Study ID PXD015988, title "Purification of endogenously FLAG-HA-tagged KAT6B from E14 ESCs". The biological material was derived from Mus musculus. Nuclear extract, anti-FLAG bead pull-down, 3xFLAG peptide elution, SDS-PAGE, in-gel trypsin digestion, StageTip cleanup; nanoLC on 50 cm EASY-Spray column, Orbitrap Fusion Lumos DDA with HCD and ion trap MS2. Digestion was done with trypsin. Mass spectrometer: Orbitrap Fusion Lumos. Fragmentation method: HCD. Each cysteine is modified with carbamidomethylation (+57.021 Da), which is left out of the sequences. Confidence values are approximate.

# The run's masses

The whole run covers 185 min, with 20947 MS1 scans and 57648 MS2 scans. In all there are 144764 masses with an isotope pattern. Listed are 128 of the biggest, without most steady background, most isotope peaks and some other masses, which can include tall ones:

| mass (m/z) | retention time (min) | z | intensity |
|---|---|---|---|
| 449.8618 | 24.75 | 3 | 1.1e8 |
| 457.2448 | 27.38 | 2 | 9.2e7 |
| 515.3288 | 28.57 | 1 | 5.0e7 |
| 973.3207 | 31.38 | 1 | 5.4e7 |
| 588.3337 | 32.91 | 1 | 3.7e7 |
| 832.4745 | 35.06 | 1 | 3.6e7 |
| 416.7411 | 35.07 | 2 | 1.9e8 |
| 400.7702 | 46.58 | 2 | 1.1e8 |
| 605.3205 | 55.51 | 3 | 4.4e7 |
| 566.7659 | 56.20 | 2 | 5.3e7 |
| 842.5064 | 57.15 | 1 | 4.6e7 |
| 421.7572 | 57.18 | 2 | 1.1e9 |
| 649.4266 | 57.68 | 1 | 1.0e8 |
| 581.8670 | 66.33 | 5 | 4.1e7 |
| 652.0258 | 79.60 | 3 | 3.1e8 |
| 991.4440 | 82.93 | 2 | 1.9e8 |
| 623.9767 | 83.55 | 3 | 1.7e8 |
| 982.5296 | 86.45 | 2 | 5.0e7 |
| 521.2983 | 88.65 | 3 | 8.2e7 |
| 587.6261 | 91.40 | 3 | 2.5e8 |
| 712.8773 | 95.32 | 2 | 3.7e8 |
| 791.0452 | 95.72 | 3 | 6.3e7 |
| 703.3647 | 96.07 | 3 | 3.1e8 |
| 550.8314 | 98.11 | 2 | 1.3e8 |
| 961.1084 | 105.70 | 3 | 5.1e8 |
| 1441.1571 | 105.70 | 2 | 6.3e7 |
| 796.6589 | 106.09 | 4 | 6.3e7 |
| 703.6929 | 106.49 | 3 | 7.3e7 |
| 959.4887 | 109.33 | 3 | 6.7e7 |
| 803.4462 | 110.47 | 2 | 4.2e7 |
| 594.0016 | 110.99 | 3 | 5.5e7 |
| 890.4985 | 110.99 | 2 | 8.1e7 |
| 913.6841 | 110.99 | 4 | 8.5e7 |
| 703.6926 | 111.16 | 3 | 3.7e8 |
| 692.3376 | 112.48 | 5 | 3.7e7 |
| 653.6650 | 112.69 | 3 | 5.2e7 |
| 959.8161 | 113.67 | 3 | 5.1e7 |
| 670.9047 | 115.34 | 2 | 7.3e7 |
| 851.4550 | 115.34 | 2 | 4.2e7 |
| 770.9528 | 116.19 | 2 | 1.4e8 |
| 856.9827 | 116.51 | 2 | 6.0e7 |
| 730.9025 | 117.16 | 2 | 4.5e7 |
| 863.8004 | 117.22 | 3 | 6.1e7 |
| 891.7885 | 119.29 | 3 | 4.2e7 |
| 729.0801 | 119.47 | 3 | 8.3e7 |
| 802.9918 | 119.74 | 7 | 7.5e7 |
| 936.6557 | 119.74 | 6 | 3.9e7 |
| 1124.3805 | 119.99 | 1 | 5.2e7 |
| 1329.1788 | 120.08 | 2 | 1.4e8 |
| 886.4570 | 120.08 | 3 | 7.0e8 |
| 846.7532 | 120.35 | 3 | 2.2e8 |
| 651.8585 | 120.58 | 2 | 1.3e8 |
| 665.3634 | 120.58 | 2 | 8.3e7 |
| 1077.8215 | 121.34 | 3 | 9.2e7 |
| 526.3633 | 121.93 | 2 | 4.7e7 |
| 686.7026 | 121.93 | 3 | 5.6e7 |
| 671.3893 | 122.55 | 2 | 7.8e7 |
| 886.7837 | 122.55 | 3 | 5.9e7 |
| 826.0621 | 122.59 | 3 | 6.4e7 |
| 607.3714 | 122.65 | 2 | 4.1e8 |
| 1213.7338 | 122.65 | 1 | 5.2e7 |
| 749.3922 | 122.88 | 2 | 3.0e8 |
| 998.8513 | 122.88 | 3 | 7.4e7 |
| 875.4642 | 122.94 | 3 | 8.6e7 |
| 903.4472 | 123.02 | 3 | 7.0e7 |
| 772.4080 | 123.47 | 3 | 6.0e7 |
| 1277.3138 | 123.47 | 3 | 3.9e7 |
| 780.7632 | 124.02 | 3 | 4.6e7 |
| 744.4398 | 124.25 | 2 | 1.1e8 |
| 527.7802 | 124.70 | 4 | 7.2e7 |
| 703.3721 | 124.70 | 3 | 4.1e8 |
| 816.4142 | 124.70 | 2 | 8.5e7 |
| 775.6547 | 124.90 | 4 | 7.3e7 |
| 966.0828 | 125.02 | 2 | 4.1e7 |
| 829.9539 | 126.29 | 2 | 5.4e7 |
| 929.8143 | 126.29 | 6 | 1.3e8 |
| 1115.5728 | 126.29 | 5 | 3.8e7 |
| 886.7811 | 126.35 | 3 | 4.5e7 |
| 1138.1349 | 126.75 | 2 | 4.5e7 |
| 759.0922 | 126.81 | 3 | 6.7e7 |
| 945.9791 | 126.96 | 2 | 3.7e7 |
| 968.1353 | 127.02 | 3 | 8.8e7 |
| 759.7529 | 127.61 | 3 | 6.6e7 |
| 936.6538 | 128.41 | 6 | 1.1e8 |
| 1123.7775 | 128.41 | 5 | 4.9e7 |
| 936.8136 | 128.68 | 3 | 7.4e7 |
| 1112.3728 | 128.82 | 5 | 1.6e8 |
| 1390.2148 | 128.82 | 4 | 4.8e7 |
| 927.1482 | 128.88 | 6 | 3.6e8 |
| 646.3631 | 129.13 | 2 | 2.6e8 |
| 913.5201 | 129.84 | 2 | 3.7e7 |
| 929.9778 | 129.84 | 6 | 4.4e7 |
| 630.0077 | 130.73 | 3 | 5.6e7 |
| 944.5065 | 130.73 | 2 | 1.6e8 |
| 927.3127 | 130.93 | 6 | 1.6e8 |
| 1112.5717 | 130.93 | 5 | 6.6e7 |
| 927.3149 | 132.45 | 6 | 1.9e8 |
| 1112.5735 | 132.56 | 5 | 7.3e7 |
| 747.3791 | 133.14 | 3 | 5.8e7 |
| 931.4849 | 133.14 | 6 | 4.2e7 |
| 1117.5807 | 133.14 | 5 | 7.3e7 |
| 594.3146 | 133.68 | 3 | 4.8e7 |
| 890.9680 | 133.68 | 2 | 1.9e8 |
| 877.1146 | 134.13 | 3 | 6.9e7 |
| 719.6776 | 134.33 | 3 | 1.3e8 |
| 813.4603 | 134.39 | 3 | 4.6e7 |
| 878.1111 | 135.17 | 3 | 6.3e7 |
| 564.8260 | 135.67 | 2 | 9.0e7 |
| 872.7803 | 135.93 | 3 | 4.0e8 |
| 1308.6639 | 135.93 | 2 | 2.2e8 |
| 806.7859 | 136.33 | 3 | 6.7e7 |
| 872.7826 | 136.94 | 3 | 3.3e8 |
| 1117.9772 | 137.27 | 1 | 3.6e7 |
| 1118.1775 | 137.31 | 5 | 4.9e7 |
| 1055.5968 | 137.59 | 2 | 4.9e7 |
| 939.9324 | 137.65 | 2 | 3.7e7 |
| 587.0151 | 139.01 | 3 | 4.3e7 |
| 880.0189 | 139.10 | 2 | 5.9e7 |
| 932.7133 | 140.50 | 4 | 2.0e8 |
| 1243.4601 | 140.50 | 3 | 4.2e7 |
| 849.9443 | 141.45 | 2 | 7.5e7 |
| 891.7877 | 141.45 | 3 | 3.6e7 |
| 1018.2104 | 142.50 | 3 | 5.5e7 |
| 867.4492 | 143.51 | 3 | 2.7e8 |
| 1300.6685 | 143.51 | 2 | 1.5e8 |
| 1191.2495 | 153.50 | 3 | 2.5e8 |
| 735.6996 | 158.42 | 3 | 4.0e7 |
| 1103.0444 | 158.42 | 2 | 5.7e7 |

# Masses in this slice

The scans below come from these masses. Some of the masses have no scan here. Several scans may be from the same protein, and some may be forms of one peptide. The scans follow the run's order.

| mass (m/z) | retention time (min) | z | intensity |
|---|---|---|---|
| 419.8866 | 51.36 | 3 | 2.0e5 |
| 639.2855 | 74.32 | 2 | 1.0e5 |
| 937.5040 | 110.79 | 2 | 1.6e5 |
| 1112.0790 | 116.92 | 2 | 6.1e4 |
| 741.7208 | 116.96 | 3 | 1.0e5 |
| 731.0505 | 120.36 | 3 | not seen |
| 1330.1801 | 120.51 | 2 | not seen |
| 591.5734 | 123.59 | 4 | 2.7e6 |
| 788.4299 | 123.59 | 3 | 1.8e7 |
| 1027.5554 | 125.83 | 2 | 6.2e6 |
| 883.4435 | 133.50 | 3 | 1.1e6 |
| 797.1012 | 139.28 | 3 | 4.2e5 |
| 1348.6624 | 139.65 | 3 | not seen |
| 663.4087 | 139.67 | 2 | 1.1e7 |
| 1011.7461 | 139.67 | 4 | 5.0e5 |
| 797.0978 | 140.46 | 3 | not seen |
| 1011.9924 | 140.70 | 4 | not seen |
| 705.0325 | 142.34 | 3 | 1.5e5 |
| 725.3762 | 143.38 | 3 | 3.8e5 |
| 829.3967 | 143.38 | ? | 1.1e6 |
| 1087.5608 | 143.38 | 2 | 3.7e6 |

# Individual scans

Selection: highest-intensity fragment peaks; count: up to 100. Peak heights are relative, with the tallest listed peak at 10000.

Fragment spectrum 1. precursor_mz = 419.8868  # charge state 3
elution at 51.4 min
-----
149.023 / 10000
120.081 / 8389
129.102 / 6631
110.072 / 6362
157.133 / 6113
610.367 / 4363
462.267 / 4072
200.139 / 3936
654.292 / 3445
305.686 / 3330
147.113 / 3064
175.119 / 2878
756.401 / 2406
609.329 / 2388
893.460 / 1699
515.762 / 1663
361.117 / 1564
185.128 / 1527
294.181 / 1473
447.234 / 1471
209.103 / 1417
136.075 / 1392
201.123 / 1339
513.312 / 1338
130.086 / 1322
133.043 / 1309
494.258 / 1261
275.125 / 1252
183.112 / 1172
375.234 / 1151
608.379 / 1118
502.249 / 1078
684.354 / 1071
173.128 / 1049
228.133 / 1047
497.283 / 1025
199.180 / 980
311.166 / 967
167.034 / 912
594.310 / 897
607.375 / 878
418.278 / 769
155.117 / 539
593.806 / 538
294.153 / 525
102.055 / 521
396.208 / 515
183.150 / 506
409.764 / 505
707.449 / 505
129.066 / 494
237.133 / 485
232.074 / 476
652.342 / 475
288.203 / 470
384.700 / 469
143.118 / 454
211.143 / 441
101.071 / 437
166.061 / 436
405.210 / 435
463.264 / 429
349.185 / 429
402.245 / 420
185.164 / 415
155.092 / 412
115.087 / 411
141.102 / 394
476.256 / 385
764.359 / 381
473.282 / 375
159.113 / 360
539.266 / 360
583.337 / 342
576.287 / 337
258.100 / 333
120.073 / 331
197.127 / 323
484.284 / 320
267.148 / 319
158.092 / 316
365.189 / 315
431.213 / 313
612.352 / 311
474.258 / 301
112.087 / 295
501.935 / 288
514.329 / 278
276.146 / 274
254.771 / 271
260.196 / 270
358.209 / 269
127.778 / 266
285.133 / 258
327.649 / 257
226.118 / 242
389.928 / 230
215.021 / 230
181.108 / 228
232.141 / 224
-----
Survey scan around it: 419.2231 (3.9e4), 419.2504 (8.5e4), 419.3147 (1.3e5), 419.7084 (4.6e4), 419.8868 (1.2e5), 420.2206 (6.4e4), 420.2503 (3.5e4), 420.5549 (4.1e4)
Likeliest peptide: AGVHHFFSSLR
Certainty: 99%
From: Integrator complex subunit 5 (Ints5, Q8CHT3)
Fragment annotation:
- a2, 101.071
- imm H, 110.072
- imm R-NH3, 112.087
- imm F, 120.081
- b2, 129.066
- y1-NH3, 158.092
- y1, 175.119
- a3, 200.139
- b3, 228.133
- y2, 288.203
- GVH internal, 294.153
- y3-NH3, 358.209
- b4, 365.189
- y3, 375.234
- y10³⁺, 396.208
- GVHH internal, 431.213
- y7²⁺, 447.234
- y4, 462.267
- a5, 474.258
- b5, 502.249
- y8²⁺, 515.762
- y10²⁺, 593.806
- y5, 609.329
- y6, 756.401
- y7, 893.460

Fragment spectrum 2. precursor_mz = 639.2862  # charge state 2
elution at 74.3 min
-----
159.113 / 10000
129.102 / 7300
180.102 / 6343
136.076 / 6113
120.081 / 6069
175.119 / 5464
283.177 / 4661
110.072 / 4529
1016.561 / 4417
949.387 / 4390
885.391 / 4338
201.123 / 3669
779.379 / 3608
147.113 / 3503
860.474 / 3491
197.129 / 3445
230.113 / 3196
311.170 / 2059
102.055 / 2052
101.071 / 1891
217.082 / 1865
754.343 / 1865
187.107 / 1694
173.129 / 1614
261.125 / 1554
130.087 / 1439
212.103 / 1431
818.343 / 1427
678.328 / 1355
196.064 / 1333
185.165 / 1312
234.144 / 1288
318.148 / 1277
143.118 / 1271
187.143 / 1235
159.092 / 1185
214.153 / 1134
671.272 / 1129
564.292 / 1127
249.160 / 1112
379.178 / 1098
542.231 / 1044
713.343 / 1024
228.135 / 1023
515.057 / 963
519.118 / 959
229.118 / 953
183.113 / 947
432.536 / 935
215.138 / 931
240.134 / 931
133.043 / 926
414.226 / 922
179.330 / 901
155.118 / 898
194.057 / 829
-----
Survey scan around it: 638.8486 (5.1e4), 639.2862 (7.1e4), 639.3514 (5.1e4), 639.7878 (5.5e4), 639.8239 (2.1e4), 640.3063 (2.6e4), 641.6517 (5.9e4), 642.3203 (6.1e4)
Likeliest peptide: AGTVMFEYGM(+15.99)R
Certainty: 99%
From: Nuclear pore complex protein Nup160 (Nup160, Q9Z0W3)
Fragment annotation:
- a2, 101.071
- imm E, 102.055
- imm F, 120.081
- imm Y, 136.076
- y1, 175.119
- b3-H2O, 212.103
- b3, 230.113
- b4-H2O, 311.170
- y3, 379.178
- y4, 542.231
- y5, 671.272
- y6-CH4SO, 754.343
- y6, 818.343
- y7-CH4SO, 885.391
- y7, 949.387

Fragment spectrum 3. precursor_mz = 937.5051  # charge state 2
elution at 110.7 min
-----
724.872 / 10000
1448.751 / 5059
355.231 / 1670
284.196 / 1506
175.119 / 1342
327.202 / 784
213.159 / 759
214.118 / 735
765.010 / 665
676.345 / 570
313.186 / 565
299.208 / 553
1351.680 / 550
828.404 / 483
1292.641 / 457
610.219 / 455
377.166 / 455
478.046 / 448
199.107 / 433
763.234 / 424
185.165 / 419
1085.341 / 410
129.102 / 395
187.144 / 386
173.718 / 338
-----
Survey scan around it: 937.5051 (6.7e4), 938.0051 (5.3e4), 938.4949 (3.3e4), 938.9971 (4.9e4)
Likeliest peptide: LVAAAPPALCYCSVLLR
Certainty: 90%
From: Integrator complex subunit 5 (Ints5, Q8CHT3)
Fragment annotation:
- y1, 175.119
- a2, 185.165
- b2, 213.159
- AAA internal, 214.118
- b3, 284.196
- VAAA internal, 313.186
- b4, 355.231
- y11²⁺, 676.345
- y12²⁺, 724.872
- y11, 1351.680

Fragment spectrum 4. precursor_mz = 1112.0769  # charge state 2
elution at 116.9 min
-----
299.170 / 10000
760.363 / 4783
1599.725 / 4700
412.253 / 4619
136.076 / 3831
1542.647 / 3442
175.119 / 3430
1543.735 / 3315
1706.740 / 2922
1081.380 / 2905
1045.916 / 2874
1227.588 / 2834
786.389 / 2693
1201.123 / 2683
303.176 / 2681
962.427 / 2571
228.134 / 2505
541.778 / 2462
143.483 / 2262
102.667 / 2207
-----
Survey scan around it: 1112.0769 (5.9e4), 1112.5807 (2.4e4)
Likeliest peptide: NLALLVGWEQQGGEGPSALGAR
Certainty: 90%
From: Integrator complex subunit 5 (Ints5, Q8CHT3)
Fragment annotation:
- y1, 175.119
- b2, 228.134
- b3, 299.170
- y3, 303.176
- b4, 412.253
- y13, 1227.588
- y16, 1599.725

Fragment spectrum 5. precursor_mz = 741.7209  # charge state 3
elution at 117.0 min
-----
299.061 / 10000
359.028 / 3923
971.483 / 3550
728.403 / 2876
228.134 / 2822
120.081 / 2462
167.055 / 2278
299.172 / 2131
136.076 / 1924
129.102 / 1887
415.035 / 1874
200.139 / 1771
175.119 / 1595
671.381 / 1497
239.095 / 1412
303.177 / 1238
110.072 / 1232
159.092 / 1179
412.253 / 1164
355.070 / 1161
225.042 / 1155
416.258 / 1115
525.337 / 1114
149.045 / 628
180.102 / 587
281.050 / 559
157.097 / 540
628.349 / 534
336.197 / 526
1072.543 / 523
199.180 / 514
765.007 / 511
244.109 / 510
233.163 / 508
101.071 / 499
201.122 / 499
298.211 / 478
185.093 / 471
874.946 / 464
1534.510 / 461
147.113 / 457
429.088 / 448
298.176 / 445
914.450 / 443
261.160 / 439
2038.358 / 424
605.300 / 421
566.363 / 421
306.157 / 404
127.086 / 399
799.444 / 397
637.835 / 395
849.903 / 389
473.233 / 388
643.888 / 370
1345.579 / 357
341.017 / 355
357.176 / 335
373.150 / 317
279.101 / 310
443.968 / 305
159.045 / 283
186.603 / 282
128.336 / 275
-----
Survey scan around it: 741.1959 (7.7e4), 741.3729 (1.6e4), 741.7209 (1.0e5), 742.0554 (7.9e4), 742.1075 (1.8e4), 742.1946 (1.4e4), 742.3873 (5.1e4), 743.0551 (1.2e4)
Same neutral mass as scan 4, at another charge and at about the same time. Shared peaks include that scan's b2, b3, b4, y1 and y3.
Likeliest peptide: NLALLVGWEQQGGEGPSALGAR
Certainty: 90%
From: Integrator complex subunit 5 (Ints5, Q8CHT3)
Fragment annotation:
- imm Q, 101.071
- imm W, 159.092
- y1, 175.119
- a2, 200.139
- b2, 228.134
- LAL internal, 298.211
- b3, 299.172
- y3, 303.177
- y7²⁺, 336.197
- GWE internal, 373.150
- b4, 412.253
- y4, 416.258
- b5, 525.337
- y13-H2O²⁺, 605.300
- y7, 671.381
- y8, 728.403
- y17²⁺, 849.903
- y11, 971.483

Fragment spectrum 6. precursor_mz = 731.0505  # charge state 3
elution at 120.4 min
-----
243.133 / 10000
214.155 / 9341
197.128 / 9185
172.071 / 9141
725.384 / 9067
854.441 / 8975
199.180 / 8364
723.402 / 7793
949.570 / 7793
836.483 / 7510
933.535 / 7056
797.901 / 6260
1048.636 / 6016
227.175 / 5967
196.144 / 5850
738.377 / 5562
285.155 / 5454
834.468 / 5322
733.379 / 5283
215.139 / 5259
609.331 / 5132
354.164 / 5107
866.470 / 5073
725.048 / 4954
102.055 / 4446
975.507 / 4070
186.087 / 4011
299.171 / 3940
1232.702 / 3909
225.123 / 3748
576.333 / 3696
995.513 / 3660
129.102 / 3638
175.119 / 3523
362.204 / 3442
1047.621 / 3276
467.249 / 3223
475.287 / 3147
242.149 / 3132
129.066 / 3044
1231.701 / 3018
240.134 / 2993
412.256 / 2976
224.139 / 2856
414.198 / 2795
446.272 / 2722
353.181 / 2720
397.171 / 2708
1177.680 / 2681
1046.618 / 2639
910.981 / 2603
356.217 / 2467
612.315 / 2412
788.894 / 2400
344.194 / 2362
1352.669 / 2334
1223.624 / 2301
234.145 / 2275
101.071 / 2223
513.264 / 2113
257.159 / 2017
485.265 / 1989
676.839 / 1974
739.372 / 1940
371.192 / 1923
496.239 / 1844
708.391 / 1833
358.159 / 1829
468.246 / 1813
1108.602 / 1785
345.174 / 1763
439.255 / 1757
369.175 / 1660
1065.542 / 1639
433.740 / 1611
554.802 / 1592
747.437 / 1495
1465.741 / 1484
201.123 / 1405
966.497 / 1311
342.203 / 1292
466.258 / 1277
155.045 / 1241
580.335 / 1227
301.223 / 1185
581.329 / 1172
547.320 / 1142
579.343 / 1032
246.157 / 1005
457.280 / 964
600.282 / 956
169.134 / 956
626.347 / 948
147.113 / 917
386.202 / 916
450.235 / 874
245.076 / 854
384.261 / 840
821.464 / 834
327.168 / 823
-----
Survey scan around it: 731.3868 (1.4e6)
Likeliest peptide: QIEILELEDLEKEYSLAR
Certainty: 99%
From: Nuclear pore complex protein Nup160 (Nup160, Q9Z0W3)
Fragment annotation:
- a1, 101.071
- imm E, 102.055
- y1, 175.119
- a2, 214.155
- b2-H2O, 224.139
- b2-NH3, 225.123
- b2, 242.149
- y2, 246.157
- b3-H2O, 353.181
- b3-NH3, 354.164
- IEI internal, 356.217
- LED internal, 358.159
- b3, 371.192
- y7²⁺, 433.740
- y4, 446.272
- b4-NH3, 467.249
- y9²⁺, 554.802
- b5-H2O, 579.343
- b5-NH3, 580.335
- y5, 609.331
- y10²⁺, 612.315
- y11²⁺, 676.839
- b6-H2O, 708.391
- prec-H2O³⁺, 725.048
- prec-NH3³⁺, 725.384
- y12²⁺, 733.379
- y6, 738.377
- y13-H2O²⁺, 788.894
- y13²⁺, 797.901
- y14²⁺, 854.441
- y7, 866.470
- y15²⁺, 910.981
- y16-H2O²⁺, 966.497
- y16²⁺, 975.507
- y8, 995.513
- b9-H2O, 1065.542
- y9, 1108.602
- y10, 1223.624
- y11, 1352.669
- y12, 1465.741
Likely interfering peptide: GNLEVLLFTIQSK, charge 2, m/z 731.42; its peaks: y1 147.113, b2 172.071, y2 234.145, b3 285.155, y3 362.204, b4 414.198, y4 475.287, b5 513.264, y5 576.333, b6 626.347, y6 723.402, y7 836.483, y8 949.570, y9 1048.636, y10 1177.680

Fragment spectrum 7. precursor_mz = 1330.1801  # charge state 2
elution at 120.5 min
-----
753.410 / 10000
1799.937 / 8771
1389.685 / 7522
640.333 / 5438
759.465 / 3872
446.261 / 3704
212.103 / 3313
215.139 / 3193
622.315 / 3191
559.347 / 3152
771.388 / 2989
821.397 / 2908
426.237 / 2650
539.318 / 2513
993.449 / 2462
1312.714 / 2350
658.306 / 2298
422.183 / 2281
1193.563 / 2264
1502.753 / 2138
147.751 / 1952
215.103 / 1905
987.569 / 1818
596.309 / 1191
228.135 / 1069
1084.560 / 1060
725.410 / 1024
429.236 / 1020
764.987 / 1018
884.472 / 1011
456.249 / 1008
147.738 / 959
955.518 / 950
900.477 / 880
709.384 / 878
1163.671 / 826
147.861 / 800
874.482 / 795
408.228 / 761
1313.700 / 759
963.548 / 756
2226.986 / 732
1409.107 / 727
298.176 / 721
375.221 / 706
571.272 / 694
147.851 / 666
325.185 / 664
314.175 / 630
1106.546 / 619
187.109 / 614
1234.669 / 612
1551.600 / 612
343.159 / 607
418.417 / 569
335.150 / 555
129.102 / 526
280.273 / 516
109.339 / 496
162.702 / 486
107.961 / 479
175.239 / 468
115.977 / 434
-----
Likeliest peptide: NLDLDSIIAEVQNQYEMIAHKSK
Certainty: 90%
From: Keratin, type II cytoskeletal 2 epidermal (Krt2, Q3TTY5) (or a close relative), a common contaminant
Fragment annotation:
- y1-H2O, 129.102
- b2, 228.135
- b3, 343.159
- b4, 456.249
- b5, 571.272
- b6, 658.306
- b7, 771.388
- b8, 884.472
- b9, 955.518
- b10, 1084.560
- y9, 1106.546

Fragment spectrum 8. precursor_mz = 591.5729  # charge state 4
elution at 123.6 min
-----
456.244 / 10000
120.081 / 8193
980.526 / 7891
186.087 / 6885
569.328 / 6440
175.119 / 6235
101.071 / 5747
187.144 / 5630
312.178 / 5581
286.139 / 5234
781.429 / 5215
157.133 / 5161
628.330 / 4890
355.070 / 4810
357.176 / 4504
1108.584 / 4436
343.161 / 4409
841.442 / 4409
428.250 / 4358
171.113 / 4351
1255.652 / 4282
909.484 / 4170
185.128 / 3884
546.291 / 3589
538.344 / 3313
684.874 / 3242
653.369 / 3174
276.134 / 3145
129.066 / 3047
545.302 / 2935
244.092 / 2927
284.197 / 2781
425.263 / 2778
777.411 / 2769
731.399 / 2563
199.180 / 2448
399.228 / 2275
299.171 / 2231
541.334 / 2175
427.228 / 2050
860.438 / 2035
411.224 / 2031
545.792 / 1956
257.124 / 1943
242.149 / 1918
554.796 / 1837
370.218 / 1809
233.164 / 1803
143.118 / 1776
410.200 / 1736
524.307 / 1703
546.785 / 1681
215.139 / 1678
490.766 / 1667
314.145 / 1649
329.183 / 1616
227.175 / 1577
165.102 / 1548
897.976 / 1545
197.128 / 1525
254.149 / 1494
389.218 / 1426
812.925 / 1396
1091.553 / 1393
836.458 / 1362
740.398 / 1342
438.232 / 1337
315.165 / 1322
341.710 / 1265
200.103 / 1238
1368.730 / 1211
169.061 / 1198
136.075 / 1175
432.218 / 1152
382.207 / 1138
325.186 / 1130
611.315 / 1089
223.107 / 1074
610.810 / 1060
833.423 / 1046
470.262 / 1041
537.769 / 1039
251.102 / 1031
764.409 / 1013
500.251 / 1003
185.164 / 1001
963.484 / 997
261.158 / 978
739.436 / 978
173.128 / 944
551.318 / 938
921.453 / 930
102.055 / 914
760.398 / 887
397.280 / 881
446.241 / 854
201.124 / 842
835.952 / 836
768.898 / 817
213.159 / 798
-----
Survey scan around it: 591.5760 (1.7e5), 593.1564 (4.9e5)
Likeliest peptide: LGDAVILGAGQLFQAQQDLLHR
Certainty: 99%
From: Nuclear pore complex protein Nup160 (Nup160, Q9Z0W3)
Fragment annotation:
- imm Q, 101.071
- imm F, 120.081
- GA internal, 129.066
- a2, 143.118
- b2, 171.113
- y1, 175.119
- VI-CO internal, 185.164
- GQ internal, 186.087
- IL-CO internal, 199.180
- QA internal, 200.103
- VI internal, 213.159
- IL internal, 227.175
- LF-CO internal, 233.164
- QL internal, 242.149
- QD internal, 244.092
- QQ internal, 257.124
- LF internal, 261.158
- FQ internal, 276.134
- AVI internal, 284.197
- b3, 286.139
- GQL internal, 299.171
- y2, 312.178
- GAGQ internal, 314.145
- a4, 329.183
- GDAV internal, 343.161
- b4, 357.176
- QLF internal, 389.218
- AVIL internal, 397.280
- y3, 425.263
- a5, 428.250
- b5-H2O, 438.232
- y7-H2O²⁺, 446.241
- b5, 456.244
- QDLL internal, 470.262
- y8²⁺, 490.766
- y4, 538.344
- a6, 541.334
- y9-H2O²⁺, 545.792
- b6-H2O, 551.318
- y9²⁺, 554.796
- b6, 569.328
- y10²⁺, 628.330
- y5, 653.369
- y11²⁺, 684.874
- b8, 739.436
- y6-NH3, 764.409
- y13-NH3²⁺, 768.898
- y13²⁺, 777.411
- y6, 781.429
- y14²⁺, 812.925
- y15²⁺, 841.442
- y16²⁺, 897.976
- y7, 909.484
- y8, 980.526
- y9-NH3, 1091.553
- y9, 1108.584
- y10, 1255.652
- y11, 1368.730

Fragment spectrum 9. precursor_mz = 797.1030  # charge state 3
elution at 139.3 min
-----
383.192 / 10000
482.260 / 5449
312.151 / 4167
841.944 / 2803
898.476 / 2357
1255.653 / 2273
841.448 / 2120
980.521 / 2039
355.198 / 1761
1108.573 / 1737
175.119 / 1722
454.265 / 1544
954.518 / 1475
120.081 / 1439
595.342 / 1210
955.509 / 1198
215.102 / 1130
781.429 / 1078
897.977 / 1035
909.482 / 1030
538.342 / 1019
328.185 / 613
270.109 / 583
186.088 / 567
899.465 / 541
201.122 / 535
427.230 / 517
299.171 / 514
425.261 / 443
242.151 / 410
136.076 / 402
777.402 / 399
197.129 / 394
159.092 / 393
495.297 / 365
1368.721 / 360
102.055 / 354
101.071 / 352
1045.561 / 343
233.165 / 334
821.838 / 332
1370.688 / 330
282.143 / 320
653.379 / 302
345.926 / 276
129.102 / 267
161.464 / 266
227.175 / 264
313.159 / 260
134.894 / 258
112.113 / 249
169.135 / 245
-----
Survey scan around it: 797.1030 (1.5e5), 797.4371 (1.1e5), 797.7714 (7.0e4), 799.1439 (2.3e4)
Relative to scan 8, this peptide measures about 26.02 Da heavier. The peaks in common include that scan's y7, y8, y9, y10, y11, y13²⁺, y15²⁺ and y16²⁺. Moved by the same mass: scan 8's b4 to 383.192, b5 to 482.260, b6 to 595.342.
Likeliest peptide: (+26.02)-LGDAVILGAGQLFQAQQDLLHR
Certainty: 90%
From: Nuclear pore complex protein Nup160 (Nup160, Q9Z0W3)
Fragment annotation:
- imm Q, 101.071
- a1, 112.113
- imm F, 120.081
- a2, 169.135
- y1, 175.119
- GQ internal, 186.088
- b2, 197.129
- IL internal, 227.175
- GQL internal, 299.171
- b3, 312.151
- a4, 355.198
- b4, 383.192
- y3, 425.261
- a5, 454.265
- b5, 482.260
- y4, 538.342
- b6, 595.342
- y5, 653.379
- y13²⁺, 777.402
- y6, 781.429
- y15²⁺, 841.448
- y15²⁺ 13C, 841.944
- y16²⁺, 897.977
- y7, 909.482
- y17²⁺, 954.518
- y8, 980.521
- y9, 1108.573
- y10, 1255.653
- y11, 1368.721

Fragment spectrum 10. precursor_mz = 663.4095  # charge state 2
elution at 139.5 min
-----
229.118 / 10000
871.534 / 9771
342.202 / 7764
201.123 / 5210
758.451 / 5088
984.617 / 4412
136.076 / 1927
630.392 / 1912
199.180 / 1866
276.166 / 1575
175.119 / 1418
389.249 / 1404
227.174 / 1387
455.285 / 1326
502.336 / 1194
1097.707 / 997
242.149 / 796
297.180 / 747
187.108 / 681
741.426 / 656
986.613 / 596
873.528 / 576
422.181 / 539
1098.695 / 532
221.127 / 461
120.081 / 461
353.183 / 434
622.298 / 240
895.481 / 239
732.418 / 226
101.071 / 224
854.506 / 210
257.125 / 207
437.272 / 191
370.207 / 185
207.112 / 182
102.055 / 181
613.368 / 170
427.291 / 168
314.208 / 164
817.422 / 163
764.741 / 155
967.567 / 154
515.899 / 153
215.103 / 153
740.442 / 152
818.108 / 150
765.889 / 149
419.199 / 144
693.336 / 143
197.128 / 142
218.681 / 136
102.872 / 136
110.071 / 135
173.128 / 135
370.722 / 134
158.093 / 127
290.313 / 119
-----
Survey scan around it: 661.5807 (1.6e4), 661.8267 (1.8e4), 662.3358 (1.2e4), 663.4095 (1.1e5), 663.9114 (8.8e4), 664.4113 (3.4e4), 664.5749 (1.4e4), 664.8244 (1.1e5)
Likeliest peptide: DLLILQQLLTR
Certainty: 99%
From: Nuclear pore complex protein Nup160 (Nup160, Q9Z0W3)
Fragment annotation:
- imm Q, 101.071
- y1-NH3, 158.093
- y1, 175.119
- LL-CO internal, 199.180
- a2, 201.123
- LL internal, 227.174
- b2, 229.118
- LQ internal, 242.149
- QQ internal, 257.125
- y2, 276.166
- a3, 314.208
- b3, 342.202
- LQQ internal, 370.207
- y6-H2O²⁺, 370.722
- y3, 389.249
- a4, 427.291
- b4-H2O, 437.272
- b4, 455.285
- y4, 502.336
- y5-NH3, 613.368
- y5, 630.392
- y6-H2O, 740.442
- y6-NH3, 741.426
- y6, 758.451
- y7-NH3, 854.506
- y7, 871.534
- y8, 984.617
- y9, 1097.707

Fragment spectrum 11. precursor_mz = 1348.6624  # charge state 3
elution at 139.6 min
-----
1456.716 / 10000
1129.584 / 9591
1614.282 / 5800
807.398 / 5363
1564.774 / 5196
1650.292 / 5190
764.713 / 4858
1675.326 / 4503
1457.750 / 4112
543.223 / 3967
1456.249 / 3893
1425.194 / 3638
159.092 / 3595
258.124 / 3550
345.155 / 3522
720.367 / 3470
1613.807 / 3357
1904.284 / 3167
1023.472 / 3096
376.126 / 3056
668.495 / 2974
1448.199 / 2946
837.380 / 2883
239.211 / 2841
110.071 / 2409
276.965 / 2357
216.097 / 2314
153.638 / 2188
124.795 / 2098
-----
Likeliest peptide: WASQCLATDVPVDTLESNLQHLSVLELTDSGALM(+15.99)ANK via the M+1 peak
Certainty: 55%
Other contenders: another sequence or form (confidence 45%)
From: Nuclear pore complex protein Nup160 (Nup160, Q9Z0W3), if the peptide is right
Fragment annotation:
- imm H, 110.071
- imm W, 159.092
- SGA internal, 216.097
- b2, 258.124
- b3, 345.155
- SQC internal, 376.126
- y7, 720.367
- y8, 807.398
- y10, 1023.472
- y27²⁺, 1456.249
- y15, 1564.774
- y30²⁺, 1613.807

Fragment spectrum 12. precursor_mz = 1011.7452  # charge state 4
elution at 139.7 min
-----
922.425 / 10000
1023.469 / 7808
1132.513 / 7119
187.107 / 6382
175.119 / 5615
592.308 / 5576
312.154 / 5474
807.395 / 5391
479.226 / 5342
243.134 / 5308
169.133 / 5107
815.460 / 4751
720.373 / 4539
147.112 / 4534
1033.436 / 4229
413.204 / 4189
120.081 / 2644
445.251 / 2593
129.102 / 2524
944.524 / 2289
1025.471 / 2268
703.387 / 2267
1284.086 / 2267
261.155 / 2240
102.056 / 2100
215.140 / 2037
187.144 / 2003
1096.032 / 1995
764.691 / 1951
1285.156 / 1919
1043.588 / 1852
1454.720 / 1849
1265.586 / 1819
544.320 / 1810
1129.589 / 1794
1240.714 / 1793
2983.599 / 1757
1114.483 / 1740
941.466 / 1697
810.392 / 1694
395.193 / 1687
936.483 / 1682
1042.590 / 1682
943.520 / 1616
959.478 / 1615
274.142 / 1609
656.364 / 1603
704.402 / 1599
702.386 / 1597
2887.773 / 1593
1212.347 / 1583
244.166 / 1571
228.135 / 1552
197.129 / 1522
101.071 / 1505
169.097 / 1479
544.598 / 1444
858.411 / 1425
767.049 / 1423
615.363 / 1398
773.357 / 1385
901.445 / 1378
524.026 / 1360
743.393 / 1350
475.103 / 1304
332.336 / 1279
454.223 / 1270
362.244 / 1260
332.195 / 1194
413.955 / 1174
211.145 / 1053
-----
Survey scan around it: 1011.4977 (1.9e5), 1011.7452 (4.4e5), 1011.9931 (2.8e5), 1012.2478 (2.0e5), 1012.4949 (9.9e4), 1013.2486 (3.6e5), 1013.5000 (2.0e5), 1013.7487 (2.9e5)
Likeliest peptide: WASQCLATDVPVDTLESNLQHLSVLELTDSGALM(+15.99)ANK via the M+1 peak
Certainty: 40%
Other contenders: WASQCLATDVPVDTLESN(+0.98)LQHLSVLELTDSGALM(+15.99)ANK (confidence 25%); WASQCLATDVPVDTLESNLQ(+0.98)HLSVLELTDSGALM(+15.99)ANK (confidence 20%); another sequence or form (confidence 15%)
From: Nuclear pore complex protein Nup160 (Nup160, Q9Z0W3), if the peptide is right
Fragment annotation (first sequence):
- imm Q, 101.071
- imm E, 102.056
- y1-H2O, 129.102
- y1, 147.112
- y2, 261.155
- DVP internal, 312.154
- y3, 332.195
- y8-H2O²⁺, 395.193
- TDVP internal, 413.204
- y4, 479.226
- y5, 592.308
- y7, 720.373
- y8, 807.395
- y9, 922.425
- y10-CH4SO, 959.478
- y10, 1023.469
- b9, 1033.436
- b10-H2O, 1114.483
- b10, 1132.513
- y12, 1265.586

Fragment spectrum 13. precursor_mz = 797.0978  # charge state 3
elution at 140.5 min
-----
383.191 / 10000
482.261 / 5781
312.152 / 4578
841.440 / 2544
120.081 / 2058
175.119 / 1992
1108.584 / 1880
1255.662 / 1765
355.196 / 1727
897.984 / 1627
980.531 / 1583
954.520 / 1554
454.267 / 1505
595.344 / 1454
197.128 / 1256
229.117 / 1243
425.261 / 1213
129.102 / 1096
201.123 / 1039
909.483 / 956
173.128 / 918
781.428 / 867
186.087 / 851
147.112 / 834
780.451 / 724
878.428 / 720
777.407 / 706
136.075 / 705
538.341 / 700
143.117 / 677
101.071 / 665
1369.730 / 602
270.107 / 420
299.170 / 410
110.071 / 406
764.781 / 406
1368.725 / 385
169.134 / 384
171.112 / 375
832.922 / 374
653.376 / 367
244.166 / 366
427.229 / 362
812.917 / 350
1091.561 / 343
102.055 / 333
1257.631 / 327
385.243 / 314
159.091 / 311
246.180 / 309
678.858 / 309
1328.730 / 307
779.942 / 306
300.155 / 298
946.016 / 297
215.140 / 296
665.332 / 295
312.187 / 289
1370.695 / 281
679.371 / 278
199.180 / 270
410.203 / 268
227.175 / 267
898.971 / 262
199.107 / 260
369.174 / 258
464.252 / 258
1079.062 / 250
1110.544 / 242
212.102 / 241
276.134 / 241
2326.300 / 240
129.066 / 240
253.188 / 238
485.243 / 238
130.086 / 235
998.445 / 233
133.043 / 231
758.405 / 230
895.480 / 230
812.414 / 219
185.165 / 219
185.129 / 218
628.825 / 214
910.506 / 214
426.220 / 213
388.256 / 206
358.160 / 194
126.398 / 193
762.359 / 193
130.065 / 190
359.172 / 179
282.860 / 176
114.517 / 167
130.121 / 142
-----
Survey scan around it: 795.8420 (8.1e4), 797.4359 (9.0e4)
Same precursor as scan 9. Shared peaks include that scan's y8, y9, y10, y11, y13²⁺, y15²⁺, y16²⁺ and y17²⁺.
Likeliest peptide: (+26.02)-LGDAVILGAGQLFQAQQDLLHR
Certainty: 90%
From: Nuclear pore complex protein Nup160 (Nup160, Q9Z0W3)
Fragment annotation:
- imm Q, 101.071
- imm H, 110.071
- imm F, 120.081
- GA internal, 129.066
- AV-CO internal, 143.117
- a2, 169.134
- AV internal, 171.112
- y1, 175.119
- GQ internal, 186.087
- b2, 197.128
- IL-CO internal, 199.180
- DL-CO internal, 201.123
- IL internal, 227.175
- DL internal, 229.117
- FQ internal, 276.134
- GQL internal, 299.170
- b3, 312.152
- a4, 355.196
- b4, 383.191
- y3, 425.261
- a5, 454.267
- b5-H2O, 464.252
- b5, 482.261
- y4, 538.341
- b6, 595.344
- y5, 653.376
- y13²⁺, 777.407
- y6, 781.428
- y14²⁺, 812.917
- y15-NH3²⁺, 832.922
- y15²⁺, 841.440
- y16²⁺, 897.984
- y7, 909.483
- y17-NH3²⁺, 946.016
- y17²⁺, 954.520
- y8, 980.531
- y9-NH3, 1091.561
- y9, 1108.584
- y10, 1255.662
- y11, 1368.725
- y11 13C, 1369.730

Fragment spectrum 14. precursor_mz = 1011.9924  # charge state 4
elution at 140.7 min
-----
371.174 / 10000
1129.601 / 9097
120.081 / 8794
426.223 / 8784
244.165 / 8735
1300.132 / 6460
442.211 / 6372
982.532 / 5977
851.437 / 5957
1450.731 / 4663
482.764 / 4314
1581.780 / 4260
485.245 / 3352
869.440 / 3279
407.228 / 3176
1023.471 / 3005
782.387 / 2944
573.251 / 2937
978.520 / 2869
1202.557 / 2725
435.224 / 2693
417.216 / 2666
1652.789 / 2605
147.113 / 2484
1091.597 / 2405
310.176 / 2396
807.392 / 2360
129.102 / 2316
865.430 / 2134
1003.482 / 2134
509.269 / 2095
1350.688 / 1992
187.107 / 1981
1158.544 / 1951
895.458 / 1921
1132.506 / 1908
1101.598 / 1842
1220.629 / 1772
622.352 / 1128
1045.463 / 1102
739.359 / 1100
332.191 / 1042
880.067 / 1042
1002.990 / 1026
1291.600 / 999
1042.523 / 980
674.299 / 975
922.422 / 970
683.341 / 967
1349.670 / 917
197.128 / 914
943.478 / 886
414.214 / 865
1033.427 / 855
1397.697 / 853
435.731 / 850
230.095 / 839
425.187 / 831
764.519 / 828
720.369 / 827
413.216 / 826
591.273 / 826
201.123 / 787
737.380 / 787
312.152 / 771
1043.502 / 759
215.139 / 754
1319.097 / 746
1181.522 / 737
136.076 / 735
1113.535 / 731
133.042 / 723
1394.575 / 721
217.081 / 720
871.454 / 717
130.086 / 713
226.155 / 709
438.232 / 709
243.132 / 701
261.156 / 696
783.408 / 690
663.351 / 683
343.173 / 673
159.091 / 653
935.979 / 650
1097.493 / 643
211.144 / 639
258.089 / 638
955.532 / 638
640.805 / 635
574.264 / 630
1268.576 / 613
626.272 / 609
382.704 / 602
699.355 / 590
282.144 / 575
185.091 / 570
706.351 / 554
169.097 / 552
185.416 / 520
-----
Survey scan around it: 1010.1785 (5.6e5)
Likeliest peptide: WASQCLATDVPVDTLESN(+0.98)LQHLSVLELTDSGALM(+15.99)ANK via the M+1 peak
Certainty: 55%
Other contenders: WASQCLATDVPVDTLESNLQ(+0.98)HLSVLELTDSGALM(+15.99)ANK via the M+1 peak (confidence 20%); WASQCLATDVPVDTLESNLQHLSVLELTDSGALM(+15.99)ANK via the M+2 peak (confidence 15%)
A deamidated peptide is hard to tell from a heavier isotope of the unmodified one.
From: Nuclear pore complex protein Nup160 (Nup160, Q9Z0W3)
Fragment annotation (first sequence):
- y1-H2O, 129.102
- y1-NH3, 130.086
- imm C(cam), 133.042
- y1, 147.113
- imm W, 159.091
- y2, 261.156
- y3, 332.191
- y6, 663.351
- y7, 720.369
- y8, 807.392
- y9, 922.422
- y10, 1023.471
- b9, 1033.427
- b10, 1132.506
- y25-H2O²⁺, 1349.670

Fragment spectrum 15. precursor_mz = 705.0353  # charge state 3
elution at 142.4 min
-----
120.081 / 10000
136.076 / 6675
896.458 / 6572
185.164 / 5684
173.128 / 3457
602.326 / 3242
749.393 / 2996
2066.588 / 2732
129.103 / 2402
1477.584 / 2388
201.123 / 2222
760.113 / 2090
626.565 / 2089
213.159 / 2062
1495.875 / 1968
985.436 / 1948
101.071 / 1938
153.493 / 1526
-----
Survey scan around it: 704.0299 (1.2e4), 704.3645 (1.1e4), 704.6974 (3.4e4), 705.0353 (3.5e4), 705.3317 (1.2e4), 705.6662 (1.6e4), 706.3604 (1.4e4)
Likeliest peptide: LVSSPQTIM(+15.99)ELFFQEVAR via the M+2 peak
Certainty: 60%
Other contenders: another sequence or form (confidence 40%)
From: Nuclear pore complex protein Nup160 (Nup160, Q9Z0W3), if the peptide is right
Fragment annotation:
- imm Q, 101.071
- imm F, 120.081
- a2, 185.164
- b2, 213.159
- y5, 602.326
- y6, 749.393
- y7, 896.458

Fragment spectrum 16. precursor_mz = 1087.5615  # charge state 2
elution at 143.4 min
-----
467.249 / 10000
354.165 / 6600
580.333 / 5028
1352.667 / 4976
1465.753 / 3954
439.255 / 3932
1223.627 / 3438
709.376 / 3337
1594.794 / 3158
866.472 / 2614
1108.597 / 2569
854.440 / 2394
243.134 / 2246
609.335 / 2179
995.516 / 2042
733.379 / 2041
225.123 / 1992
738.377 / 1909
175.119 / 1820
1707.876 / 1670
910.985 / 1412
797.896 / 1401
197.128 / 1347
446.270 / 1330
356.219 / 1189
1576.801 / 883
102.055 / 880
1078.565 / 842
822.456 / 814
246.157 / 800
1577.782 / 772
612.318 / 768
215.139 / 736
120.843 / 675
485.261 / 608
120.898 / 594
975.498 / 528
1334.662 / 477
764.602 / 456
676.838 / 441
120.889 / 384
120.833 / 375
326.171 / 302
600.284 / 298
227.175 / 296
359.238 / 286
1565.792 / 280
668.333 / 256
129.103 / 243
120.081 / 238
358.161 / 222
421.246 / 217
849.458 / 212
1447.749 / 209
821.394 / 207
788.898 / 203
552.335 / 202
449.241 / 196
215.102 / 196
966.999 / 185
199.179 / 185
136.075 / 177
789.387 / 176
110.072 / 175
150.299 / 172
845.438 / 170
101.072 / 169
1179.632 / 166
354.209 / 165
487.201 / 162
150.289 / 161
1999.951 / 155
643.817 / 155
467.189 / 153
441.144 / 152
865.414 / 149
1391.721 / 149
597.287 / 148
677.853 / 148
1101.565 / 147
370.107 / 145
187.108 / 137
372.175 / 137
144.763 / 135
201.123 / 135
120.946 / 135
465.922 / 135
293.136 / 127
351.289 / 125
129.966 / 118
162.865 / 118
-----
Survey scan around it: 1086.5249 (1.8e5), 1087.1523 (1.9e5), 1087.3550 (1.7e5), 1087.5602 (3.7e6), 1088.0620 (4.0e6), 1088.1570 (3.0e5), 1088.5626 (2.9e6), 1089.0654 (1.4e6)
Compared with scan 6, the neutral mass is about 17.02 Da lighter. Shared peaks include scan 6's y11, y11²⁺, y12, y12²⁺, y13²⁺, y14²⁺, y15²⁺ and y16²⁺. Moved by the same mass: that scan's b2 to 225.123, b3 to 354.165.
Likeliest peptide: (-17.03)-QIEILELEDLEKEYSLAR
Certainty: 99%
From: Nuclear pore complex protein Nup160 (Nup160, Q9Z0W3)
Fragment annotation:
- imm Q, 101.072
- imm E, 102.055
- imm Y, 136.075
- y1, 175.119
- a2, 197.128
- IL-CO internal, 199.179
- SL internal, 201.123
- IE-CO internal, 215.139
- b2, 225.123
- IL internal, 227.175
- IE internal, 243.134
- y2, 246.157
- a3, 326.171
- b3, 354.165
- IEI internal, 356.219
- LED internal, 358.161
- y3, 359.238
- ELE internal, 372.175
- a4, 439.255
- y4, 446.270
- b4-H2O, 449.241
- b4, 467.249
- EILE internal, 485.261
- ELED internal, 487.201
- a5, 552.335
- b5, 580.333
- y5, 609.335
- y10²⁺, 612.318
- y11²⁺, 676.838
- b6, 709.376
- y12²⁺, 733.379
- y6, 738.377
- y13-H2O²⁺, 788.898
- y13-NH3²⁺, 789.387
- y13²⁺, 797.896
- b7, 822.456
- y14-H2O²⁺, 845.438
- y14²⁺, 854.440
- y7, 866.472
- y15²⁺, 910.985
- y16-NH3²⁺, 966.999
- y16²⁺, 975.498
- y8, 995.516
- prec-H2O²⁺, 1078.565
- y9, 1108.597
- y10, 1223.627
- y11-H2O, 1334.662
- y11, 1352.667
- y12-H2O, 1447.749
- y12, 1465.753
- b13, 1565.792
- y13-NH3, 1577.782
- y13, 1594.794
- y14, 1707.876

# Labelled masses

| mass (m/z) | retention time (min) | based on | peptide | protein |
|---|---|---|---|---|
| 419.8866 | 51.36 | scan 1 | AGVHHFFSSLR | Ints5 |
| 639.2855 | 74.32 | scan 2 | AGTVMFEYGM(+15.99)R | Nup160 |
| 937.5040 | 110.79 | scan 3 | LVAAAPPALCYCSVLLR | Ints5 |
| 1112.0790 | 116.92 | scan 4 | NLALLVGWEQQGGEGPSALGAR | Ints5 |
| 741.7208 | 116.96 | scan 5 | NLALLVGWEQQGGEGPSALGAR | Ints5 |
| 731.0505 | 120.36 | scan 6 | QIEILELEDLEKEYSLAR | Nup160 |
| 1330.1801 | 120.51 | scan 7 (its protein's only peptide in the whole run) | NLDLDSIIAEVQNQYEMIAHKSK | Krt2 (or a close relative), a contaminant (rests on one peptide) |
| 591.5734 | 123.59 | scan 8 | LGDAVILGAGQLFQAQQDLLHR | Nup160 |
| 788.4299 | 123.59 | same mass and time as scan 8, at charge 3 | LGDAVILGAGQLFQAQQDLLHR | Nup160 |
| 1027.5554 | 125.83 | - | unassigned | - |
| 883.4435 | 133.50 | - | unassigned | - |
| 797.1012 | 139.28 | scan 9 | (+26.02)-LGDAVILGAGQLFQAQQDLLHR | Nup160 |
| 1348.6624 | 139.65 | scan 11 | WASQCLATDVPVDTLESNLQHLSVLELTDSGALM(+15.99)ANK via the M+1 peak (uncertain) | Nup160, if the peptide is right |
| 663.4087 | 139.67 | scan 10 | DLLILQQLLTR | Nup160 |
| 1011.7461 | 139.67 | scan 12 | WASQCLATDVPVDTLESNLQHLSVLELTDSGALM(+15.99)ANK via the M+1 peak (only a guess) | Nup160, if the peptide is right |
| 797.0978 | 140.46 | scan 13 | (+26.02)-LGDAVILGAGQLFQAQQDLLHR | Nup160 |
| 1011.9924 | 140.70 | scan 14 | WASQCLATDVPVDTLESN(+0.98)LQHLSVLELTDSGALM(+15.99)ANK via the M+1 peak (uncertain) | Nup160 |
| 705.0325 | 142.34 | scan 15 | LVSSPQTIM(+15.99)ELFFQEVAR via the M+2 peak (uncertain) | Nup160, if the peptide is right |
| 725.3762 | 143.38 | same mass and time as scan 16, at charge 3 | (-17.03)-QIEILELEDLEKEYSLAR | Nup160 |
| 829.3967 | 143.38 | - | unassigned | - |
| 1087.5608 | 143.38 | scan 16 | (-17.03)-QIEILELEDLEKEYSLAR | Nup160 |

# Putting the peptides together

- Scans 1, 3, 4 and 5: 3 peptides of Integrator complex subunit 5 (Ints5, Q8CHT3). These scans cover residues 576-597, 649-659 and 862-878 of its 1018 residues.
- Scans 2, 6, 8, 9, 10, 13, 14 and 16: 5 peptides of Nuclear pore complex protein Nup160 (Nup160, Q9Z0W3). These scans cover residues 699-731, 744-780, 1063-1073 and 1140-1157 of its 1402 residues. Scans 11, 12 and 15 may belong here too.